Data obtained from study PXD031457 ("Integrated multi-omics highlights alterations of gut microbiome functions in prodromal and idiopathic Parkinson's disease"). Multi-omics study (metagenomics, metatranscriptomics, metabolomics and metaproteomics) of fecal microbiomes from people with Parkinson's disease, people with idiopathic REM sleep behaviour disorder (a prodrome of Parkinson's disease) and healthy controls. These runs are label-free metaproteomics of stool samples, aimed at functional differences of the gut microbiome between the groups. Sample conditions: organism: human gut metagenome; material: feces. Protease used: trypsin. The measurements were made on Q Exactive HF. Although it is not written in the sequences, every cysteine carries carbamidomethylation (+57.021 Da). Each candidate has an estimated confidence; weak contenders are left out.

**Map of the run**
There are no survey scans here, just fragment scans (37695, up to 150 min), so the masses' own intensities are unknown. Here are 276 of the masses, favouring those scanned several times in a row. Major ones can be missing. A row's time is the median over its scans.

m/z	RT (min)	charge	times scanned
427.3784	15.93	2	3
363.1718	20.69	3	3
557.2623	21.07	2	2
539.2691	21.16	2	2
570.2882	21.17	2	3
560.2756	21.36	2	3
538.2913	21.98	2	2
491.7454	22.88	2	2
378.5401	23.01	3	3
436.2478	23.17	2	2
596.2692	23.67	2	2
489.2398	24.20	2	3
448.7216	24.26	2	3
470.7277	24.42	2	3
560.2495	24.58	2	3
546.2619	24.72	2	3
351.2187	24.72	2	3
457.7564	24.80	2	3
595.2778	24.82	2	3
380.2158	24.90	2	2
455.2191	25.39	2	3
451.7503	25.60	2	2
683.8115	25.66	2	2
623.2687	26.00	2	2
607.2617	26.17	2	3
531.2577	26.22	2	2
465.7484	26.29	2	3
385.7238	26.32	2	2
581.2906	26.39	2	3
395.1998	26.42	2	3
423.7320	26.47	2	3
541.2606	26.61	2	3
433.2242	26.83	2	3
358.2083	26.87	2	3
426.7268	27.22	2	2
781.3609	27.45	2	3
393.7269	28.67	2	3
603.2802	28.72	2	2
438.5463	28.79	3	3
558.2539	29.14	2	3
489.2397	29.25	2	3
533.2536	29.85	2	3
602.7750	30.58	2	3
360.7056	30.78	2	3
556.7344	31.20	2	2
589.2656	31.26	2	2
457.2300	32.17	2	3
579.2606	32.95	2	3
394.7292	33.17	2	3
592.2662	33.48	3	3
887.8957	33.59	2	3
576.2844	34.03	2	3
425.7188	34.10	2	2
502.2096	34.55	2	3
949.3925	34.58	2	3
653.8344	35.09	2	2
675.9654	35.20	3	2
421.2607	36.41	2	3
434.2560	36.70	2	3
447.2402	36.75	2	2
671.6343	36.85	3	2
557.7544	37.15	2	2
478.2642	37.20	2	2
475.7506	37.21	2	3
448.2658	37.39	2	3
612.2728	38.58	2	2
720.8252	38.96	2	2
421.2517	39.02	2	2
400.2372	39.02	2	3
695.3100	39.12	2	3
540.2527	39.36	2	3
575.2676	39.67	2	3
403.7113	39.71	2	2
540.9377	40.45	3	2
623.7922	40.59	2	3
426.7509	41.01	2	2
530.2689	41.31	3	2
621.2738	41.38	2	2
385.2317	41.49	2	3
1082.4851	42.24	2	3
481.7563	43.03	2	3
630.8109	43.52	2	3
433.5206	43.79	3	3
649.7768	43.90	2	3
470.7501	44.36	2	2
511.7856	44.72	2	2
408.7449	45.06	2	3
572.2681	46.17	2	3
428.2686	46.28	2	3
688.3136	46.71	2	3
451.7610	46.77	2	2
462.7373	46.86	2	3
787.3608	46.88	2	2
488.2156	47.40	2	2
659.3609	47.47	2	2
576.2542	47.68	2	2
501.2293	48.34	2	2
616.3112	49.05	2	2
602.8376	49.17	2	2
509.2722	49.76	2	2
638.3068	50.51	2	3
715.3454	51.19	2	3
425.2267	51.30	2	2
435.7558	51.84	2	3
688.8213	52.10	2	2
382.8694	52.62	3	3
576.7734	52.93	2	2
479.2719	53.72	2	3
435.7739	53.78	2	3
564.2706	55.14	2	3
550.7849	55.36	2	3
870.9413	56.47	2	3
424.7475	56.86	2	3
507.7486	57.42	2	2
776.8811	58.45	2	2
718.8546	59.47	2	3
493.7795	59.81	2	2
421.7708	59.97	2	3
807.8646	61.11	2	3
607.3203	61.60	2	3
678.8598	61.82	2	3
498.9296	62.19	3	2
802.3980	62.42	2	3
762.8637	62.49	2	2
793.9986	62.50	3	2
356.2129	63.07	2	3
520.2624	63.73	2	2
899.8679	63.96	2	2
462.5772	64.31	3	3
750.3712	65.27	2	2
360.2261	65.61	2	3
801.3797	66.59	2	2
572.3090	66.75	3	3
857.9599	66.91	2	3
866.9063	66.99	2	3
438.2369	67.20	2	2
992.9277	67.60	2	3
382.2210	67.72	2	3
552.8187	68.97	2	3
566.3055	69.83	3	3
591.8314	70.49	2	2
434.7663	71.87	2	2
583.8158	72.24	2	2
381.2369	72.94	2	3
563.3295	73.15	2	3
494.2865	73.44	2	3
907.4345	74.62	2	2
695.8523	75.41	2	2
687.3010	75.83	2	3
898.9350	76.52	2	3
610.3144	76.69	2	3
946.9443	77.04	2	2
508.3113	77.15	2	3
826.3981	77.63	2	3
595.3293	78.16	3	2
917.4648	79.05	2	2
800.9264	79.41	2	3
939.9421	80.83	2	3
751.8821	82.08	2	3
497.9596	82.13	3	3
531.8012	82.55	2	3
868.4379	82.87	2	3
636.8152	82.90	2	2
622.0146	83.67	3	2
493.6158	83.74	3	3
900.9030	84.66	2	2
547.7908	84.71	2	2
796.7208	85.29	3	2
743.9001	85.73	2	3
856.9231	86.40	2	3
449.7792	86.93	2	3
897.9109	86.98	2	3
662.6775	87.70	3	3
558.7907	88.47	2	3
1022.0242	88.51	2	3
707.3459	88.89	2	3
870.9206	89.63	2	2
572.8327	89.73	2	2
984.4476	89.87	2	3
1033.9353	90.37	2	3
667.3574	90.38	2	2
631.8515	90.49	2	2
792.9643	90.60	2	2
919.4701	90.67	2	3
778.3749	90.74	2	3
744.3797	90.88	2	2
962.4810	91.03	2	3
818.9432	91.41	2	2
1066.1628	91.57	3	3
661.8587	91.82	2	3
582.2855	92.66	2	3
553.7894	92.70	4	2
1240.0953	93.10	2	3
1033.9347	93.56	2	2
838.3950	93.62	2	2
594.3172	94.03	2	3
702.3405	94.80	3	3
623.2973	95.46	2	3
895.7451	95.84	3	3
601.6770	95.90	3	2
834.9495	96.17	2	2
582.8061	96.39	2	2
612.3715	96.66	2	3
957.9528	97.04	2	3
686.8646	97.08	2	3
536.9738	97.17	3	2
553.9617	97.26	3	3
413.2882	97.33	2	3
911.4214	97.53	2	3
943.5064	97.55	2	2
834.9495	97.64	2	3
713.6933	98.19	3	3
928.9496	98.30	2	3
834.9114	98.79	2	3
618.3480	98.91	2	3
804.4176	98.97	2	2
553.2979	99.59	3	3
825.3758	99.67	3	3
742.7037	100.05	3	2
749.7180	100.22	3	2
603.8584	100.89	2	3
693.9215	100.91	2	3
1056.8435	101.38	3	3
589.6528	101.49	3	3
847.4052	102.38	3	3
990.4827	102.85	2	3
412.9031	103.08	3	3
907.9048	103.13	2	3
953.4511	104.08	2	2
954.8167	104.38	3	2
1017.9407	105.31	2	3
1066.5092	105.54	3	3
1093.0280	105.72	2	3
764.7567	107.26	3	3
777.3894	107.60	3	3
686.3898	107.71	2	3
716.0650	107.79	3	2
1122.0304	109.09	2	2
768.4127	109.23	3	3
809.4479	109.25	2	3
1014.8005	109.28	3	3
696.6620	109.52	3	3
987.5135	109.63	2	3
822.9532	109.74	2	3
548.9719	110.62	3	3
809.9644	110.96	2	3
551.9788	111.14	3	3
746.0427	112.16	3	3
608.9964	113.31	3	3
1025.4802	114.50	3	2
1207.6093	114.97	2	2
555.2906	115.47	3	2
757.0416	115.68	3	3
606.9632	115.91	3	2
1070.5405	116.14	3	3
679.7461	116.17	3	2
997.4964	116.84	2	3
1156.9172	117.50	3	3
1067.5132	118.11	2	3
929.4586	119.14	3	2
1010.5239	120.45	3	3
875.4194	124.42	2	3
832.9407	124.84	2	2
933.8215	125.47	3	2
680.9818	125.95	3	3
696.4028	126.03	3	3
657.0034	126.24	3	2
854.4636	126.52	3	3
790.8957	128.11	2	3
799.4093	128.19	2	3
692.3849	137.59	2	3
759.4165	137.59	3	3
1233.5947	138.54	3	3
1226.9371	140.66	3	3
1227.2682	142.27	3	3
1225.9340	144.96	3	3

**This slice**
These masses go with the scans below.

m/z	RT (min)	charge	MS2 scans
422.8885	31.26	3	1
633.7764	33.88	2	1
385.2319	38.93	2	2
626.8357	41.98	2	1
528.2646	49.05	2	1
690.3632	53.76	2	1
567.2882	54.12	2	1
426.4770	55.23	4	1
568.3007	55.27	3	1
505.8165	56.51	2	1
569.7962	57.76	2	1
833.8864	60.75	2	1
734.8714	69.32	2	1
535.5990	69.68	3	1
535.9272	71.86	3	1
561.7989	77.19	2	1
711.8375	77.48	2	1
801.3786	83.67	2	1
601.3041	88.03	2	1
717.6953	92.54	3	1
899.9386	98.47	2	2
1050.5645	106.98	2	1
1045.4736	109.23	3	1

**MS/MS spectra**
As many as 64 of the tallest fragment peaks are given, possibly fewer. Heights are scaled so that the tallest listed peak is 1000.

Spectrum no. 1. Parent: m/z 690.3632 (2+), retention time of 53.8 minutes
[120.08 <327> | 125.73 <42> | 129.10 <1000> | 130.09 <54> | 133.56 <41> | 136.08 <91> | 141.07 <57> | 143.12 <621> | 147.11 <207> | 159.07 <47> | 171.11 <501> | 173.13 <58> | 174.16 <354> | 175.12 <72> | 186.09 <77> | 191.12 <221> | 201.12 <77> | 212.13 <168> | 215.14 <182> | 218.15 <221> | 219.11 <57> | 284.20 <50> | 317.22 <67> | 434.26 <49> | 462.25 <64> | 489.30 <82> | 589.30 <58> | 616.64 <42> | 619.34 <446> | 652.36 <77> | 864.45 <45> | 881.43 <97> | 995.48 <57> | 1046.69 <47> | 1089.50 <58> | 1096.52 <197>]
Assignments: y1-18 (129.10), a2 (143.12), b2 (171.11), y2 (218.15), y1 (147.11), y10 (1096.52), int(LT) (215.14), y8 (881.43), Y immonium (136.08), y5 (489.30), y2-17 (201.12), y6 (652.36), y3 (317.22), y9 (995.48), y1-17 (130.09), b3 (284.20)
Best match: AVLTNNDYTAVAK
Confidence: 99%

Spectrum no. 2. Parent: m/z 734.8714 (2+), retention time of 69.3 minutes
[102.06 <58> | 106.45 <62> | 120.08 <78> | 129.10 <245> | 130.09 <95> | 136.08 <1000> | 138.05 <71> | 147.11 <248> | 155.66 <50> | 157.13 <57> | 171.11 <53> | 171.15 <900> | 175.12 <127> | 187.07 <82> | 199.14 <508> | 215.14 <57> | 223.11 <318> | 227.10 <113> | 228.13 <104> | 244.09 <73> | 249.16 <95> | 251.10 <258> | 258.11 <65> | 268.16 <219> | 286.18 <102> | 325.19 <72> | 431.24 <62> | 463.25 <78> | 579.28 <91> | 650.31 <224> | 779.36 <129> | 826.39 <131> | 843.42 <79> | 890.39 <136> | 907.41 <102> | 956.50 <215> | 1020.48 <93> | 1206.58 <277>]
Assignments: Y immonium (136.08), a2 (171.15), b2 (199.14), int(SY-28) (223.11), int(SY) (251.10), y1 (147.11), y1-18 (129.10), y6 (650.31), b3-18 (268.16), y9-64 (956.50), y8-17 (890.39), y7 (779.36), b3 (286.18), y8 (907.41), y1-17 (130.09), y9 (1020.48), y5 (579.28), y8-64 (843.42), int(VSYL) (463.25), int(QE) (258.11), E immonium (102.06)
Best match: VVSYLQEAGM[+15.9949]EVK
Confidence: 99%

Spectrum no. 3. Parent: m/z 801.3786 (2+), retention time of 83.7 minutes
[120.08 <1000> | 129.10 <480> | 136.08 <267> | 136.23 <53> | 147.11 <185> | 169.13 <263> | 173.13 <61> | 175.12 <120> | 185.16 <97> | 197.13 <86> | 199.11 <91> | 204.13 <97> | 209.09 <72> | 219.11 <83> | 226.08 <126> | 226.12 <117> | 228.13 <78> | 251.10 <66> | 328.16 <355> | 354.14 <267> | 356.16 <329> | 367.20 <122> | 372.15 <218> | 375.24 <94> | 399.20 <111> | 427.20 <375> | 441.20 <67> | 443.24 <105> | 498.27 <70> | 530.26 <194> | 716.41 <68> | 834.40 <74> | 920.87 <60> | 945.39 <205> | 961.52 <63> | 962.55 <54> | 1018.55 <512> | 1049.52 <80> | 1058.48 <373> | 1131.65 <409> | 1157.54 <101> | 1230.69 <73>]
Assignments: F immonium (120.08), y1-18 (129.10), b4-18 (427.20), y9 (1058.48), b3-18 (356.16), Y immonium (136.08), y8 (945.39), y4 (530.26), y1 (147.11), y3 (367.20), y10 (1157.54), y2 (204.13), a2 (199.11), int(FA) (219.11), int(IN) (228.13), b2-18 (209.09)
Best match: EPFAVINADDYYGK
Confidence: 99%

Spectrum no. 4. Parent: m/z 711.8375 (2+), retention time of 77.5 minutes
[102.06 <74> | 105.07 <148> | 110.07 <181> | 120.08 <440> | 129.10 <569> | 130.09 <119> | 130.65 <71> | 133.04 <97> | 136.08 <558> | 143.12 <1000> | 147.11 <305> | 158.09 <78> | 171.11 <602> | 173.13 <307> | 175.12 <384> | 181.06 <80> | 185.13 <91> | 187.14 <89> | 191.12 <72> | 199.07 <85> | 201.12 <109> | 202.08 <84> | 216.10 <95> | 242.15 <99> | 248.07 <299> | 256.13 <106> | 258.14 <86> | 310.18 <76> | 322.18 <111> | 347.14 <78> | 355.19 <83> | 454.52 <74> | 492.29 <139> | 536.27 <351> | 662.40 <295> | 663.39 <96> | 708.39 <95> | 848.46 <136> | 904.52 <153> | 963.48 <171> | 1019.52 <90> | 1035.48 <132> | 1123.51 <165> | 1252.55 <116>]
Assignments: a2 (143.12), b2 (171.11), F immonium (120.08), y1 (175.12), y6 (662.40), y9 (963.48), y10 (1123.51), y4 (492.29), y8 (848.46), y11 (1252.55), y2 (322.18), C(cam) immonium (133.04), y1-17 (158.09), E immonium (102.06)
Best match: AVECDGEGIGLFR
Confidence: 99%

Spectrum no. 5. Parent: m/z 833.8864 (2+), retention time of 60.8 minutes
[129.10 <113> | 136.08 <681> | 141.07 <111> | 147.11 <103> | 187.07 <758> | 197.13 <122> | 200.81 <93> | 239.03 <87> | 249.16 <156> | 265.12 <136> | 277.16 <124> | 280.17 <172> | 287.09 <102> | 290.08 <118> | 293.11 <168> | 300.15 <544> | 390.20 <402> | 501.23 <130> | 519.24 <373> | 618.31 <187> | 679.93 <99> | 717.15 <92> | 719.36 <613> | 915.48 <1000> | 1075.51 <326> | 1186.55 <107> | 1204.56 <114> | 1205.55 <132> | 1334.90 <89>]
Assignments: y8 (915.48), b2 (187.07), Y immonium (136.08), y6 (719.36), b3 (300.15), y3 (390.20), y4 (519.24), y9 (1075.51), y5 (618.31), int(YE) (293.11), int(LY-28) (249.16), int(YE-28) (265.12), y4-18 (501.23), int(LY) (277.16), int(PV) (197.13), int(EC) (290.08), y10 (1204.56), y1-18 (129.10), y10-18 (1186.55), y1 (147.11)
Best match: GELYECPVTVENEK
Confidence: 99%

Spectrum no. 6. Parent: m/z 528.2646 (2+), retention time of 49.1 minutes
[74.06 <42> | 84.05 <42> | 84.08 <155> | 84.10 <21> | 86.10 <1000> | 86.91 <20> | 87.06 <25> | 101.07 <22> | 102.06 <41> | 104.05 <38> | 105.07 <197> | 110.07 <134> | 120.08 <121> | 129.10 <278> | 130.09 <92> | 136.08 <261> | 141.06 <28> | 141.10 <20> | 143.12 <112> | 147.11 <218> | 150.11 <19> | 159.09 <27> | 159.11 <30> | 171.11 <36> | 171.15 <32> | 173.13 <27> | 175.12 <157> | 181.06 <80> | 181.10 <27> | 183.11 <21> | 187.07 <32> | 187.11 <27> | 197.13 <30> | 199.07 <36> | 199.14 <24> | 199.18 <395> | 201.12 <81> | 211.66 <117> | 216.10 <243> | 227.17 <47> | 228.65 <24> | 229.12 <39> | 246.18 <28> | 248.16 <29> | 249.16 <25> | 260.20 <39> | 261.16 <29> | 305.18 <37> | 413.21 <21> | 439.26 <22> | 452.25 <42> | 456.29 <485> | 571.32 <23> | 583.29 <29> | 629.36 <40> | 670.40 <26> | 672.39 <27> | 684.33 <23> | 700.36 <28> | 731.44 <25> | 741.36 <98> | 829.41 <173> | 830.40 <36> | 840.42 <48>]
Assignments: y1-18 (129.10), b2 (216.10), y1 (147.11), K-17 immonium (84.08), F immonium (120.08), y7 (741.36), y1-17 (130.09), y8 (840.42), y4 (452.25), Q-17 immonium (84.05), T immonium (74.06), M immonium (104.05), y3 (305.18), b2-17 (199.07), y5 (583.29), y2 (248.16), y6 (684.33), Q immonium (101.07)
Best match: SQVGTMFGTK
Confidence: 99%

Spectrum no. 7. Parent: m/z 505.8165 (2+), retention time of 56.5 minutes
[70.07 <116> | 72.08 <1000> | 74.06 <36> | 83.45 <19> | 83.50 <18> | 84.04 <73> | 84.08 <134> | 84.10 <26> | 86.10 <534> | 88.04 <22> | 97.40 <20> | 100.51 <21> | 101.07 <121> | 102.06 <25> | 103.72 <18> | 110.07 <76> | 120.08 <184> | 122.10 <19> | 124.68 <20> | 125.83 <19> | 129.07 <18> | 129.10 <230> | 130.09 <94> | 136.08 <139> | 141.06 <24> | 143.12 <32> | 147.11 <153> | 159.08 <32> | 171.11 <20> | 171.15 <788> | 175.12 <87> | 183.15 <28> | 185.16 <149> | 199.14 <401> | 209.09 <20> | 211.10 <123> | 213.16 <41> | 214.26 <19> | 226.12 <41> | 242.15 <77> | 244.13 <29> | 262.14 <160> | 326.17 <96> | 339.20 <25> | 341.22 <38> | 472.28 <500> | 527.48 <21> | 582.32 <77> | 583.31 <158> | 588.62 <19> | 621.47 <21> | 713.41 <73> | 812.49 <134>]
Assignments: V immonium (72.08), a2 (171.15), L/I immonium (86.10), y4 (472.28), b2 (199.14), y1-18 (129.10), y2 (262.14), y5-17 (583.31), y1 (147.11), int(VI-28) (185.16), y7 (812.49), K-17 immonium (84.08), Q immonium (101.07), P immonium (70.07), int(PID) (326.17), y1-17 (130.09), int(IQ) (242.15), y5-18 (582.32), Q-17 immonium (84.04), int(VI) (213.16), int(QP) (226.12), int(VIQ) (341.22), y2-18 (244.13), int(IQP) (339.20), D immonium (88.04)
Best match: VVVIQPIDK
Confidence: 85%

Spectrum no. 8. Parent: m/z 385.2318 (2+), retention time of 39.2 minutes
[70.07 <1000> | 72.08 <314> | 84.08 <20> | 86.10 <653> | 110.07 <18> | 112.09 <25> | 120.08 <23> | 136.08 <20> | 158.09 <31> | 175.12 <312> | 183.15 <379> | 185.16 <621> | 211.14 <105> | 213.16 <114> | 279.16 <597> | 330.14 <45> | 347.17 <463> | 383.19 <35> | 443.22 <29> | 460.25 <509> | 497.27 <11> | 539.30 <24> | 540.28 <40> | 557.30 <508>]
Assignments: P immonium (70.07), L/I immonium (86.10), a2 (185.16), y5^2 (279.16), y4 (460.25), y5 (557.30), y3 (347.17), int(PL-28) (183.15), V immonium (72.08), y1 (175.12), b2 (213.16), int(PL) (211.14), y3-17 (330.14), y5-17 (540.28), int(PLGD) (383.19), y1-17 (158.09), y4-17 (443.22), R-17 immonium (112.09), y5-18 (539.30)
Best match: LVPLGDR
Confidence: 75%

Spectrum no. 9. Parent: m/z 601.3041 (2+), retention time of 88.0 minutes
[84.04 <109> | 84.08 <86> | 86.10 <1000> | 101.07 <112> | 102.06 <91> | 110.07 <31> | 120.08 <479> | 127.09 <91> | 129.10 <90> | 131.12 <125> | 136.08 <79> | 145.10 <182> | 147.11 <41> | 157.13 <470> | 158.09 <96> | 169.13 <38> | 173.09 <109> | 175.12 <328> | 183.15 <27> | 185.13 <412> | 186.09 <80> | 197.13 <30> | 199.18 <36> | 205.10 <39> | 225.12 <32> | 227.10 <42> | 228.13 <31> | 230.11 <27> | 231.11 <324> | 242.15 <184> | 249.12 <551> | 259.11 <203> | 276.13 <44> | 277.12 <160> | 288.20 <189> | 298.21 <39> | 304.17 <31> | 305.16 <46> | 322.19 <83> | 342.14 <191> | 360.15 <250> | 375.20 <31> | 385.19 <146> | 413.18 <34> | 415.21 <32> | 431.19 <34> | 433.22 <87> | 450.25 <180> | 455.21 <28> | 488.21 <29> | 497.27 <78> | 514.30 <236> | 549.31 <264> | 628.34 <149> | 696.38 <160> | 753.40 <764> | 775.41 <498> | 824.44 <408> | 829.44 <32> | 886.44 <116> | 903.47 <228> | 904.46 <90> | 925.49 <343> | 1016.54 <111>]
Assignments: y6 (753.40), a2 (249.12), F immonium (120.08), y7 (824.44), y8 (925.49), y1 (175.12), y4 (549.31), b3-18 (360.15), b2-18 (259.11), int(TA-28) (145.10), y3 (450.25), y5 (696.38), b2 (277.12), Q immonium (101.07), E-18 immonium (84.04), int(TA) (173.09), y1-17 (158.09), a1 (102.06), y3-17 (433.22), y2 (322.19), y2-17 (305.16), int(QF) (276.13), int(GF) (205.10), int(VQ) (228.13), int(FVQ) (375.20), int(GFV) (304.17), b5-18 (488.21), int(TAG) (230.11)
Best match: EFTAGFVQFR
Confidence: 99%

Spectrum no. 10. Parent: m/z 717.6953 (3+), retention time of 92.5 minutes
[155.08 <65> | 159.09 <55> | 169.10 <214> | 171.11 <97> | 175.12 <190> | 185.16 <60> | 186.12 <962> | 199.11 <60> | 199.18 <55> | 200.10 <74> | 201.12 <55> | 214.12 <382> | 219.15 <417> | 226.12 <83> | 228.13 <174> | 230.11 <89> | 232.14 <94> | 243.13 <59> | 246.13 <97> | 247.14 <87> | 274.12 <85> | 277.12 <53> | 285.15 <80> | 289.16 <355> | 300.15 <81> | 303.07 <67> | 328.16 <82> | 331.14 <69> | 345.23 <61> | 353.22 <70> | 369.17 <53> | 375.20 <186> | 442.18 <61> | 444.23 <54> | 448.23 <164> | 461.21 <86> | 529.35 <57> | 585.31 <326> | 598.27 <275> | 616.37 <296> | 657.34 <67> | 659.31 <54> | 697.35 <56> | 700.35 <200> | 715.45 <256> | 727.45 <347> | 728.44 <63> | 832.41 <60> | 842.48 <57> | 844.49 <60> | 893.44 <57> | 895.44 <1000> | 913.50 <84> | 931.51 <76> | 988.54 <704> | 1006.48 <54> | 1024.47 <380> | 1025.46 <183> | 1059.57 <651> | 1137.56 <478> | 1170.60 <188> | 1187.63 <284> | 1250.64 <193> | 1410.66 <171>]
Assignments: y8 (895.44), a2 (186.12), y10 (1137.56), b2 (214.12), y9 (1024.47), y2 (289.16), y5 (598.27), y11 (1250.64), y1 (175.12), int(GGI) (228.13), y12 (1410.66), y8^2 (448.23), int(GI) (171.11), y4 (461.21), b4 (328.16), int(GIE) (300.15), int(GLC) (331.14), int(PT) (199.11), int(IE) (243.13), int(TV) (201.12), y9-18 (1006.48), int(GLCI) (444.23)
Best match: NVGGIEGLCIIEPTVHGDNR as its M+1 isotope
Confidence: 99%

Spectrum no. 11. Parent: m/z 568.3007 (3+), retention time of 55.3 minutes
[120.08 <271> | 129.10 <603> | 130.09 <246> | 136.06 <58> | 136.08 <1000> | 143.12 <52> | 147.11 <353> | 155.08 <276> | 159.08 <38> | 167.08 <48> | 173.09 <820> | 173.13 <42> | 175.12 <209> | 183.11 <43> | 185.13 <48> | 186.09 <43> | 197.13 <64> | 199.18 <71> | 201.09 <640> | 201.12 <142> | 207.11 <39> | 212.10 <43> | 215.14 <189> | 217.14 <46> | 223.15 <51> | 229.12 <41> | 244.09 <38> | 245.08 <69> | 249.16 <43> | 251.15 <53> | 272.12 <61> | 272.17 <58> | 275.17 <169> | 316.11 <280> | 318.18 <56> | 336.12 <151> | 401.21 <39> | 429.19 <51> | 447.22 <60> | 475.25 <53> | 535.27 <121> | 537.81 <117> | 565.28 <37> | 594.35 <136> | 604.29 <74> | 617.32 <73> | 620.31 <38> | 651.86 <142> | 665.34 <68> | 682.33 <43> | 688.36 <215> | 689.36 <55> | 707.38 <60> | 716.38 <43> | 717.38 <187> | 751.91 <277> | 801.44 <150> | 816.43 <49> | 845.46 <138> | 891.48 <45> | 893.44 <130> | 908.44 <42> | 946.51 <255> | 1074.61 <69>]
Assignments: a2 (173.09), b2 (201.09), y1-18 (129.10), y1 (147.11), int(AED) (316.11), y14^2 (751.91), y9 (946.51), y1-17 (130.09), y7 (717.38), y3 (275.17), y2-17 (201.12), y12^2 (651.86), y8 (845.46), y11^2 (594.35), y10^2 (537.81), y6 (604.29), int(ED) (245.08), y10 (1074.61), b3 (272.12), y13-18^2 (707.38), y5 (475.25), int(AEDI) (429.19), y15^2 (816.43), y13^2 (716.38), int(DI) (229.12)
Best match: AEAEDIKTKLEAEGAK
Confidence: 99%

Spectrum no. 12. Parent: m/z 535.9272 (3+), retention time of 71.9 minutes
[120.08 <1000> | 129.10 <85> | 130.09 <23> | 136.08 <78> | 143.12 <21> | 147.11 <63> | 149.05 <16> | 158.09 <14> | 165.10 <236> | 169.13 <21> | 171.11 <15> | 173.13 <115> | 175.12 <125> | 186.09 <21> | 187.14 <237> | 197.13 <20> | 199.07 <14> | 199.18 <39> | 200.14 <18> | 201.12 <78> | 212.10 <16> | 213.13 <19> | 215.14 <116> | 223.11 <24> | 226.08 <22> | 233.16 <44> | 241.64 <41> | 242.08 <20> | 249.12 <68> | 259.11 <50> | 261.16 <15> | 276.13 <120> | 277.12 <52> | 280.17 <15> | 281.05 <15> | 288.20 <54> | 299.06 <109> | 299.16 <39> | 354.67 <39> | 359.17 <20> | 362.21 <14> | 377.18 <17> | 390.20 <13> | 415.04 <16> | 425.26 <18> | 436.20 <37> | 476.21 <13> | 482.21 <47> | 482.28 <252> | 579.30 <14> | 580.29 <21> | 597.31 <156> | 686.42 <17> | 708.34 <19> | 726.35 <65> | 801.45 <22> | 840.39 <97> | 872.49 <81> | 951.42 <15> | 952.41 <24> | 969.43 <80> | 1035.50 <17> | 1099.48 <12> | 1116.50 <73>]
Assignments: F immonium (120.08), y4 (482.28), int(TL-28) (187.14), y5 (597.31), y1 (175.12), b2 (276.13), int(TL) (215.14), y7 (840.39), y8 (969.43), y9 (1116.50), int(FE-28) (249.12), y6 (726.35), y2 (288.20), int(FE) (277.12), b2-17 (259.11), int(LF-28) (233.16), y4^2 (241.64), y5^2 (299.16), y6-18^2 (354.67), y8-17 (952.41), b3-18 (359.17), int(TL-18) (197.13), y6-18 (708.34), y3^2 (213.13), y3 (425.26), b3 (377.18), int(LF) (261.16), y8-18 (951.42), y1-17 (158.09), int(TLF) (362.21), y8-18^2 (476.21), y9-17 (1099.48)
Best match: FQTLFENEN[+0.9840]GHIR
Confidence: 99%

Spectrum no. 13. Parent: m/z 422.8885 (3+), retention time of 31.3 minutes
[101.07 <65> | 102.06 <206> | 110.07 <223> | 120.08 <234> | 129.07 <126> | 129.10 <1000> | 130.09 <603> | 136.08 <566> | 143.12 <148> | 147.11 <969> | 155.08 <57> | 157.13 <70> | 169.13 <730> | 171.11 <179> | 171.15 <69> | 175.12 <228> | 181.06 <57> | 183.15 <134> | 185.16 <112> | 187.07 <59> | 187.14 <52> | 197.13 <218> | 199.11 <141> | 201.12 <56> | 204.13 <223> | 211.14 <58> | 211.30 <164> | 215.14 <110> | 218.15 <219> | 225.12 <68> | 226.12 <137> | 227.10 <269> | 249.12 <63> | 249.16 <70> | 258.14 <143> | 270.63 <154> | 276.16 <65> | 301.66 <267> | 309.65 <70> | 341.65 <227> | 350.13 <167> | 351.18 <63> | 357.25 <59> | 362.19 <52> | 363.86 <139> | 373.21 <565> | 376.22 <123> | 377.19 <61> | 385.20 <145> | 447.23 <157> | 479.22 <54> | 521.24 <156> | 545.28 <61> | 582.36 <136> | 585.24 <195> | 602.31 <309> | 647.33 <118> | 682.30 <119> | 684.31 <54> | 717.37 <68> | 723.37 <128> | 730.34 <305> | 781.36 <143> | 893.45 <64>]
Assignments: y1-18 (129.10), y1 (147.11), y1-17 (130.09), y3 (373.21), H immonium (110.07), E immonium (102.06), y8-64^2 (447.23), y2-18 (258.14), a2 (183.15), y6 (723.37), int(PVSM[+15.9949]HN) (682.30), y2 (276.16), y8-64 (893.45), int(HNV) (351.18), b2 (211.14), y8^2 (479.22), y6^2 (362.19)
Best match: IPVSM[+15.9949]HNVPEK
Confidence: 99%

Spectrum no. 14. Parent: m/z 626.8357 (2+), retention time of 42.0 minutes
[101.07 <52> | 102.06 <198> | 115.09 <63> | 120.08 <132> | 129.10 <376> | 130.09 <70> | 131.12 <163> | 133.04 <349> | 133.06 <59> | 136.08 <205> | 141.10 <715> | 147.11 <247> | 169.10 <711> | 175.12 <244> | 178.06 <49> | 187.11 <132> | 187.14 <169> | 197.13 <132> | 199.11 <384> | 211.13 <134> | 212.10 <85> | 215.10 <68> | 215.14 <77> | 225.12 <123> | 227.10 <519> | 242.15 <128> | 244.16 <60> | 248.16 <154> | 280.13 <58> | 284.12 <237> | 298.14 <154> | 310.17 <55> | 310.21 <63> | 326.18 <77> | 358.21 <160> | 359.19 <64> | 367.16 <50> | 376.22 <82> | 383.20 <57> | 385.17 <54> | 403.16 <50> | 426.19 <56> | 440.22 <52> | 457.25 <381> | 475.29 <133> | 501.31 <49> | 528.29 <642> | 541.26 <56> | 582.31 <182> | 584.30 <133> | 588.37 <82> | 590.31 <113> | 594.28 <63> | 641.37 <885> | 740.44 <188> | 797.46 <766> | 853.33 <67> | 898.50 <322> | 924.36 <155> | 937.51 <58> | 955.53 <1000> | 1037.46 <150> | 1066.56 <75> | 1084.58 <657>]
Assignments: y11 (955.53), y7 (641.37), y9 (797.46), a2 (141.10), b2 (169.10), y12 (1084.58), y6 (528.29), int(PE) (227.10), int(PE-28) (199.11), y5 (457.25), y10 (898.50), y1 (175.12), int(PEG) (284.12), E immonium (102.06), y8 (740.44), y13-18^2 (582.31), b3 (298.14), int(IAG) (242.15), int(GGP) (212.10), y3-17 (326.18), y12-18 (1066.56), b7-18 (594.28), y11-18 (937.51), b3-18 (280.13), y4-17 (383.20), int(PEGTGV) (541.26), int(PEGT) (385.17), y5-17 (440.22)
Best match: APEGTGVIAGGPAR
Confidence: 99%

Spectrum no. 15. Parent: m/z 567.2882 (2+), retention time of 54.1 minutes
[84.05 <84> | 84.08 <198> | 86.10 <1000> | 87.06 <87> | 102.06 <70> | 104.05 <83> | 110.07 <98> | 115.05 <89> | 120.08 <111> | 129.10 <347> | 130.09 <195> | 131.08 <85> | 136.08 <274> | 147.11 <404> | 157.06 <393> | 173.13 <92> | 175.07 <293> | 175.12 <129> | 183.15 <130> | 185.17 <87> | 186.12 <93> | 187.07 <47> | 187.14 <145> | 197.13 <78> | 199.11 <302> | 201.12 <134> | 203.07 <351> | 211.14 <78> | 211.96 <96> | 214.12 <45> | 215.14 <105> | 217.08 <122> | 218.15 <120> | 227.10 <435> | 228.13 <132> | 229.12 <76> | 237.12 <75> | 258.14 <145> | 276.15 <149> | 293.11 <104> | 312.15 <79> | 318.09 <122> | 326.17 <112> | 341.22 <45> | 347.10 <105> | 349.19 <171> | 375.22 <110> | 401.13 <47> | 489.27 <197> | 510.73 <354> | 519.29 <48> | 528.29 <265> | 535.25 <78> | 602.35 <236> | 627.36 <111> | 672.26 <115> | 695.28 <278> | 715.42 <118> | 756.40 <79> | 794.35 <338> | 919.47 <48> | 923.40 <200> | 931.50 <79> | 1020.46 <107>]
Assignments: L/I immonium (86.10), y1 (147.11), b2 (203.07), y1-18 (129.10), a2 (175.07), y5 (602.35), K-17 immonium (84.08), y4 (489.27), y1-17 (130.09), y2 (276.15), y2-18 (258.14), b3 (318.09), y3 (375.22), N immonium (87.06), E-18 immonium (84.05), E immonium (102.06), b4-18 (401.13), int(LLN) (341.22)
Best match: SDDTLLNVEK
Confidence: 99%
Likely interfering peptide: IPEVCADMAK (2+, m/z 567.27): b2 (211.14), y2 (218.15), y3 (349.19), y5 (535.25), y6 (695.28), y7 (794.35), y8 (923.40)

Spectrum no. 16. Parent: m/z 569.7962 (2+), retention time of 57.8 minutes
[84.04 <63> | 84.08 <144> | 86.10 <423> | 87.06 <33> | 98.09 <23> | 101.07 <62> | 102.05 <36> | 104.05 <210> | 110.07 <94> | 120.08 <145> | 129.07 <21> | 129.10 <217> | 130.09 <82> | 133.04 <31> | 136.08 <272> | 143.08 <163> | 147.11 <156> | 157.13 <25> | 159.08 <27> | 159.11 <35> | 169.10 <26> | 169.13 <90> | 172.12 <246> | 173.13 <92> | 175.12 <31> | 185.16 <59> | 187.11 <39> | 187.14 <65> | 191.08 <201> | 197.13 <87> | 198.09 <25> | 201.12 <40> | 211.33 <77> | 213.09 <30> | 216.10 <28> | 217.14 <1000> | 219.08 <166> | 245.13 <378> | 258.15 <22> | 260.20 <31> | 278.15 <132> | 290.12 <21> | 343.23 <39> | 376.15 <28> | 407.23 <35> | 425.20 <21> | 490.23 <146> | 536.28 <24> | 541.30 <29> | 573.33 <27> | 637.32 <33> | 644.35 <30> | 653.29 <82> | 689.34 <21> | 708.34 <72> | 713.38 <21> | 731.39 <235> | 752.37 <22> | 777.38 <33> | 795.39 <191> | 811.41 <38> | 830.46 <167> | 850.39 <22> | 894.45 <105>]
Assignments: a2 (217.14), L/I immonium (86.10), b2 (245.13), y7-64 (731.39), y1-18 (129.10), M immonium (104.05), y7 (795.39), y8-64 (830.46), y1 (147.11), K-17 immonium (84.08), y8 (894.45), y1-17 (130.09), E-18 immonium (84.04), int(VS) (187.11), y3-64 (343.23), E immonium (102.05), y3 (407.23), int(VS-28) (159.11), y7-18 (777.38), y5 (637.32), y2 (260.20), y5-64 (573.33), int(SA) (159.08), int(VS-18) (169.10), y4 (536.28), int(VSA) (258.15)
Best match: MLVSATEM[+15.9949]LK
Confidence: 99%

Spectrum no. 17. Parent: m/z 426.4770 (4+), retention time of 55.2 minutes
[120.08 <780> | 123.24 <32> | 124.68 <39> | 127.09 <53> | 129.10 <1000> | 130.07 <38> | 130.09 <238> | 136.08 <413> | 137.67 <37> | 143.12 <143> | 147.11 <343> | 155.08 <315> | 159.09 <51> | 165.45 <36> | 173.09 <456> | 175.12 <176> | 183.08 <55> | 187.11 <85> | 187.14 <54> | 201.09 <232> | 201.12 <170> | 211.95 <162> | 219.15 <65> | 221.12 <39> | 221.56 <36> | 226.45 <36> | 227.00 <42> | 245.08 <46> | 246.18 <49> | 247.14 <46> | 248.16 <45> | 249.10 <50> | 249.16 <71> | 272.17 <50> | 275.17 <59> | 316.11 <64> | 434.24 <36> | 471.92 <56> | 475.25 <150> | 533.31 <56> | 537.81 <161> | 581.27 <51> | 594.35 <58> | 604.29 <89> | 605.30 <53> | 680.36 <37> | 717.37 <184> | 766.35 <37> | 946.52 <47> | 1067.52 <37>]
The same neutral mass as scan 11, in a different charge state and at about the same time. Recurring here: that scan's y1, y3, y5, y6, y7, y9, y10^2 and y11^2.
Assignments: y1-18 (129.10), a2 (173.09), y1 (147.11), y1-17 (130.09), b2 (201.09), y7 (717.37), y2-17 (201.12), y10^2 (537.81), y5 (475.25), y6 (604.29), int(AED) (316.11), y3 (275.17), y11^2 (594.35), b2-18 (183.08), y9 (946.52)
Best match: AEAEDIKTKLEAEGAK
Confidence: 99%

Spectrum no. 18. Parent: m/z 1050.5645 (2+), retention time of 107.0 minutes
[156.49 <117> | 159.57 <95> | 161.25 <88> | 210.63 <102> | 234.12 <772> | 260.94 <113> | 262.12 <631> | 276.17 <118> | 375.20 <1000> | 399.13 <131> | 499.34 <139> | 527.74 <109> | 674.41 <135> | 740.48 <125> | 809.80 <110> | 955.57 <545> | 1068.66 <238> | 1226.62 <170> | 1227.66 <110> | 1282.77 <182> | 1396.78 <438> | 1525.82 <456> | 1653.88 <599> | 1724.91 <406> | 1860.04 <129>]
Assignments: none made
Best match: none found

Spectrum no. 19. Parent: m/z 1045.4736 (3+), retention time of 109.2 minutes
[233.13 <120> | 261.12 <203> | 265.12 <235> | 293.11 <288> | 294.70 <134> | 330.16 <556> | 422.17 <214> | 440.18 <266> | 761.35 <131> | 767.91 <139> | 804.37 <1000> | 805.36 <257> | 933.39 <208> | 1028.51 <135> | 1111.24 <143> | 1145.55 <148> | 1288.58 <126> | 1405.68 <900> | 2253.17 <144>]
Assignments: none made
Best match: no reliable match

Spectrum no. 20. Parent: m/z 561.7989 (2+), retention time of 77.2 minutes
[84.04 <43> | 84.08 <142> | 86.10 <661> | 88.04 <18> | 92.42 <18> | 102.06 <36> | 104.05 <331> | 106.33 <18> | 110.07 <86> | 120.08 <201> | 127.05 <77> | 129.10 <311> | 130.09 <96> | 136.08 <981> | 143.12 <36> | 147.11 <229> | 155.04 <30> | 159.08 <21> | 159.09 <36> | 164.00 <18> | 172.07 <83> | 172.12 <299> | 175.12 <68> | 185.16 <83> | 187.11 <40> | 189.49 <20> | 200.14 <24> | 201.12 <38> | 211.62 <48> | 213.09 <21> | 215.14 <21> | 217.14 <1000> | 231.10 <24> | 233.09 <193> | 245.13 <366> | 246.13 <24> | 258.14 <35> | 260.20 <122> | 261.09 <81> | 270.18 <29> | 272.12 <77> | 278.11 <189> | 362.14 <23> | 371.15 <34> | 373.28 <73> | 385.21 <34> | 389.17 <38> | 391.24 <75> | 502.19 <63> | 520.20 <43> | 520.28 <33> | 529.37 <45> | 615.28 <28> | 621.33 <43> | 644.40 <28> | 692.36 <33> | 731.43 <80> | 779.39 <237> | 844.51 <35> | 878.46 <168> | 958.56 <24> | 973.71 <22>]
Against scan 16, this peptide measures about 15.99 Da lighter. Shared peaks include that scan's b2, y1 and y2. Shifted by that mass: that scan's y3 to 391.24, y4 to 520.28, y5 to 621.33, y7 to 779.39, y8 to 878.46.
Assignments: a2 (217.14), L/I immonium (86.10), b2 (245.13), M immonium (104.05), y1-18 (129.10), y7 (779.39), y1 (147.11), y8 (878.46), K-17 immonium (84.08), y2 (260.20), y1-17 (130.09), int(EM) (261.09), y3 (391.24), E-18 immonium (84.04), y5 (621.33), int(VS) (187.11), int(SATE) (389.17), E immonium (102.06), int(VSA) (258.14), y4 (520.28), y6 (692.36), int(TE) (231.10), int(TEM) (362.14), int(SA) (159.08), int(TE-18) (213.09)
Best match: MLVSATEMLK
Confidence: 99%

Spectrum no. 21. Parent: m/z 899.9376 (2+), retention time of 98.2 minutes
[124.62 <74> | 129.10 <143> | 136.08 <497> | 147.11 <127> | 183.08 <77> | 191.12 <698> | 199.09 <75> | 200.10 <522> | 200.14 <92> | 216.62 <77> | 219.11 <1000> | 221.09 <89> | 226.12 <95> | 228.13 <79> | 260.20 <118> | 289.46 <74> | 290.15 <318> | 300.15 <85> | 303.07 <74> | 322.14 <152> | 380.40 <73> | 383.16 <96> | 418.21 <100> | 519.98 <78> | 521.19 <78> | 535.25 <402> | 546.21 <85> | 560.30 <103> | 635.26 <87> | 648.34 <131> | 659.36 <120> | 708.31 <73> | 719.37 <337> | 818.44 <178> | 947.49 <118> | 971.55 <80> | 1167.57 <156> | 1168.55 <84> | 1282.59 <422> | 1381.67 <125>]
Assignments: b2 (219.11), a2 (191.12), int(AQ) (200.10), Y immonium (136.08), y11 (1282.59), y4 (535.25), y6 (719.37), b3 (290.15), y7 (818.44), y10 (1167.57), y1-18 (129.10), y5 (648.34), y1 (147.11), y12 (1381.67), y8 (947.49), y2 (260.20), b4 (418.21), int(QV-28) (200.14), int(GY) (221.09), int(EVA) (300.15), int(QV) (228.13)
Best match: AFAQVDGYEVALCDIK
Confidence: 99%

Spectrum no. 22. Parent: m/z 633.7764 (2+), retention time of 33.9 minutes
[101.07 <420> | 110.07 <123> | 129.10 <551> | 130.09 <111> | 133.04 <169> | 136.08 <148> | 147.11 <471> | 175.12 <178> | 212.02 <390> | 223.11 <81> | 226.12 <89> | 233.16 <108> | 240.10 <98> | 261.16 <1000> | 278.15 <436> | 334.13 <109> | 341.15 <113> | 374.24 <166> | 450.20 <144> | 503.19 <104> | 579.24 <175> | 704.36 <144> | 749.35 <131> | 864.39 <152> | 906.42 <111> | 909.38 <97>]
Assignments: y1-18 (129.10), y1 (147.11), y2 (278.15), a1 (101.07), y5 (579.24), C(cam) immonium (133.04), y4 (450.20), y7 (749.35), b4-17 (341.15), y1-17 (130.09), y8 (909.38)
Best match: QGTACAVEGDMK
Confidence: 99%

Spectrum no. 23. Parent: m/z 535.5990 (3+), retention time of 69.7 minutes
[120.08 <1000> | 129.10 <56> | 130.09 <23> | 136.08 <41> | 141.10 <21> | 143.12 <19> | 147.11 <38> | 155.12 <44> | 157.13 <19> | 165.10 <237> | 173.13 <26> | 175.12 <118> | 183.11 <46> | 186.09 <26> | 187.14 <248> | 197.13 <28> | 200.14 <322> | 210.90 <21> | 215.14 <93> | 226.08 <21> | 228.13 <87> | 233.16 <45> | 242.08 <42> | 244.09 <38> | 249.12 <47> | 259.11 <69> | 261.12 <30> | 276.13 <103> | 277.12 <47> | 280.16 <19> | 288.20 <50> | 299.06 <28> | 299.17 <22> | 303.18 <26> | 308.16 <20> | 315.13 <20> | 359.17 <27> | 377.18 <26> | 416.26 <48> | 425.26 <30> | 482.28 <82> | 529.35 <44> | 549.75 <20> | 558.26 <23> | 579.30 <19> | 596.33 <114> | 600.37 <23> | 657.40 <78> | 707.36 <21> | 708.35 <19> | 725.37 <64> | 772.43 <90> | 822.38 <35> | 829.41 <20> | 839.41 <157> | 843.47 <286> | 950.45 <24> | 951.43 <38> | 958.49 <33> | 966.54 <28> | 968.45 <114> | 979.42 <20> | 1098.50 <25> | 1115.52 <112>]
Relative to scan 12, this peptide measures about 0.98 Da lighter. Recurring here: that scan's b2, b3, y1, y2, y3 and y4. Shifted by that mass: that scan's y5 to 596.33, y6 to 725.37, y7 to 839.41, y8 to 968.45, y9 to 1115.52.
Assignments: F immonium (120.08), int(TL-28) (187.14), y7 (839.41), y1 (175.12), y5 (596.33), y8 (968.45), y9 (1115.52), b2 (276.13), int(TL) (215.14), y4 (482.28), b2-17 (259.11), y6 (725.37), y2 (288.20), int(FE-28) (249.12), int(FE) (277.12), int(EN) (244.09), y8-17 (951.43), y7-17 (822.38), y3 (425.26), int(TL-18) (197.13), b3-18 (359.17), b3 (377.18), y9-17 (1098.50), y8-18 (950.45), y9^2 (558.26), y6-18 (707.36), int(EN-18) (226.08), y9-17^2 (549.75), y5-17 (579.30)
Best match: FQTLFENENGHIR
Confidence: 99%

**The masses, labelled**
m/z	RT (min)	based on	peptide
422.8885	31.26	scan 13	IPVSM[+15.9949]HNVPEK
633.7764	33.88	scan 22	QGTACAVEGDMK
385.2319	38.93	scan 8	LVPLGDR (uncertain)
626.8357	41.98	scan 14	APEGTGVIAGGPAR
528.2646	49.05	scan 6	SQVGTMFGTK
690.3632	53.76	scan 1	AVLTNNDYTAVAK
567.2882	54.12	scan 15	SDDTLLNVEK
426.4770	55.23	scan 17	AEAEDIKTKLEAEGAK
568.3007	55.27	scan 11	AEAEDIKTKLEAEGAK
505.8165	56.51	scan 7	VVVIQPIDK
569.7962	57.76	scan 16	MLVSATEM[+15.9949]LK
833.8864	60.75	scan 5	GELYECPVTVENEK
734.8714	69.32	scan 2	VVSYLQEAGM[+15.9949]EVK
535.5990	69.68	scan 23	FQTLFENENGHIR
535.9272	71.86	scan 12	FQTLFENEN[+0.9840]GHIR
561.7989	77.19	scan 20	MLVSATEMLK
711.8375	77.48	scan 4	AVECDGEGIGLFR
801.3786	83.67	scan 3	EPFAVINADDYYGK
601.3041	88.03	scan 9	EFTAGFVQFR
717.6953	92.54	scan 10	NVGGIEGLCIIEPTVHGDNR as its M+1 isotope
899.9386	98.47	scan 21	AFAQVDGYEVALCDIK
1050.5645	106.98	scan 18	unknown
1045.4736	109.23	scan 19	unknown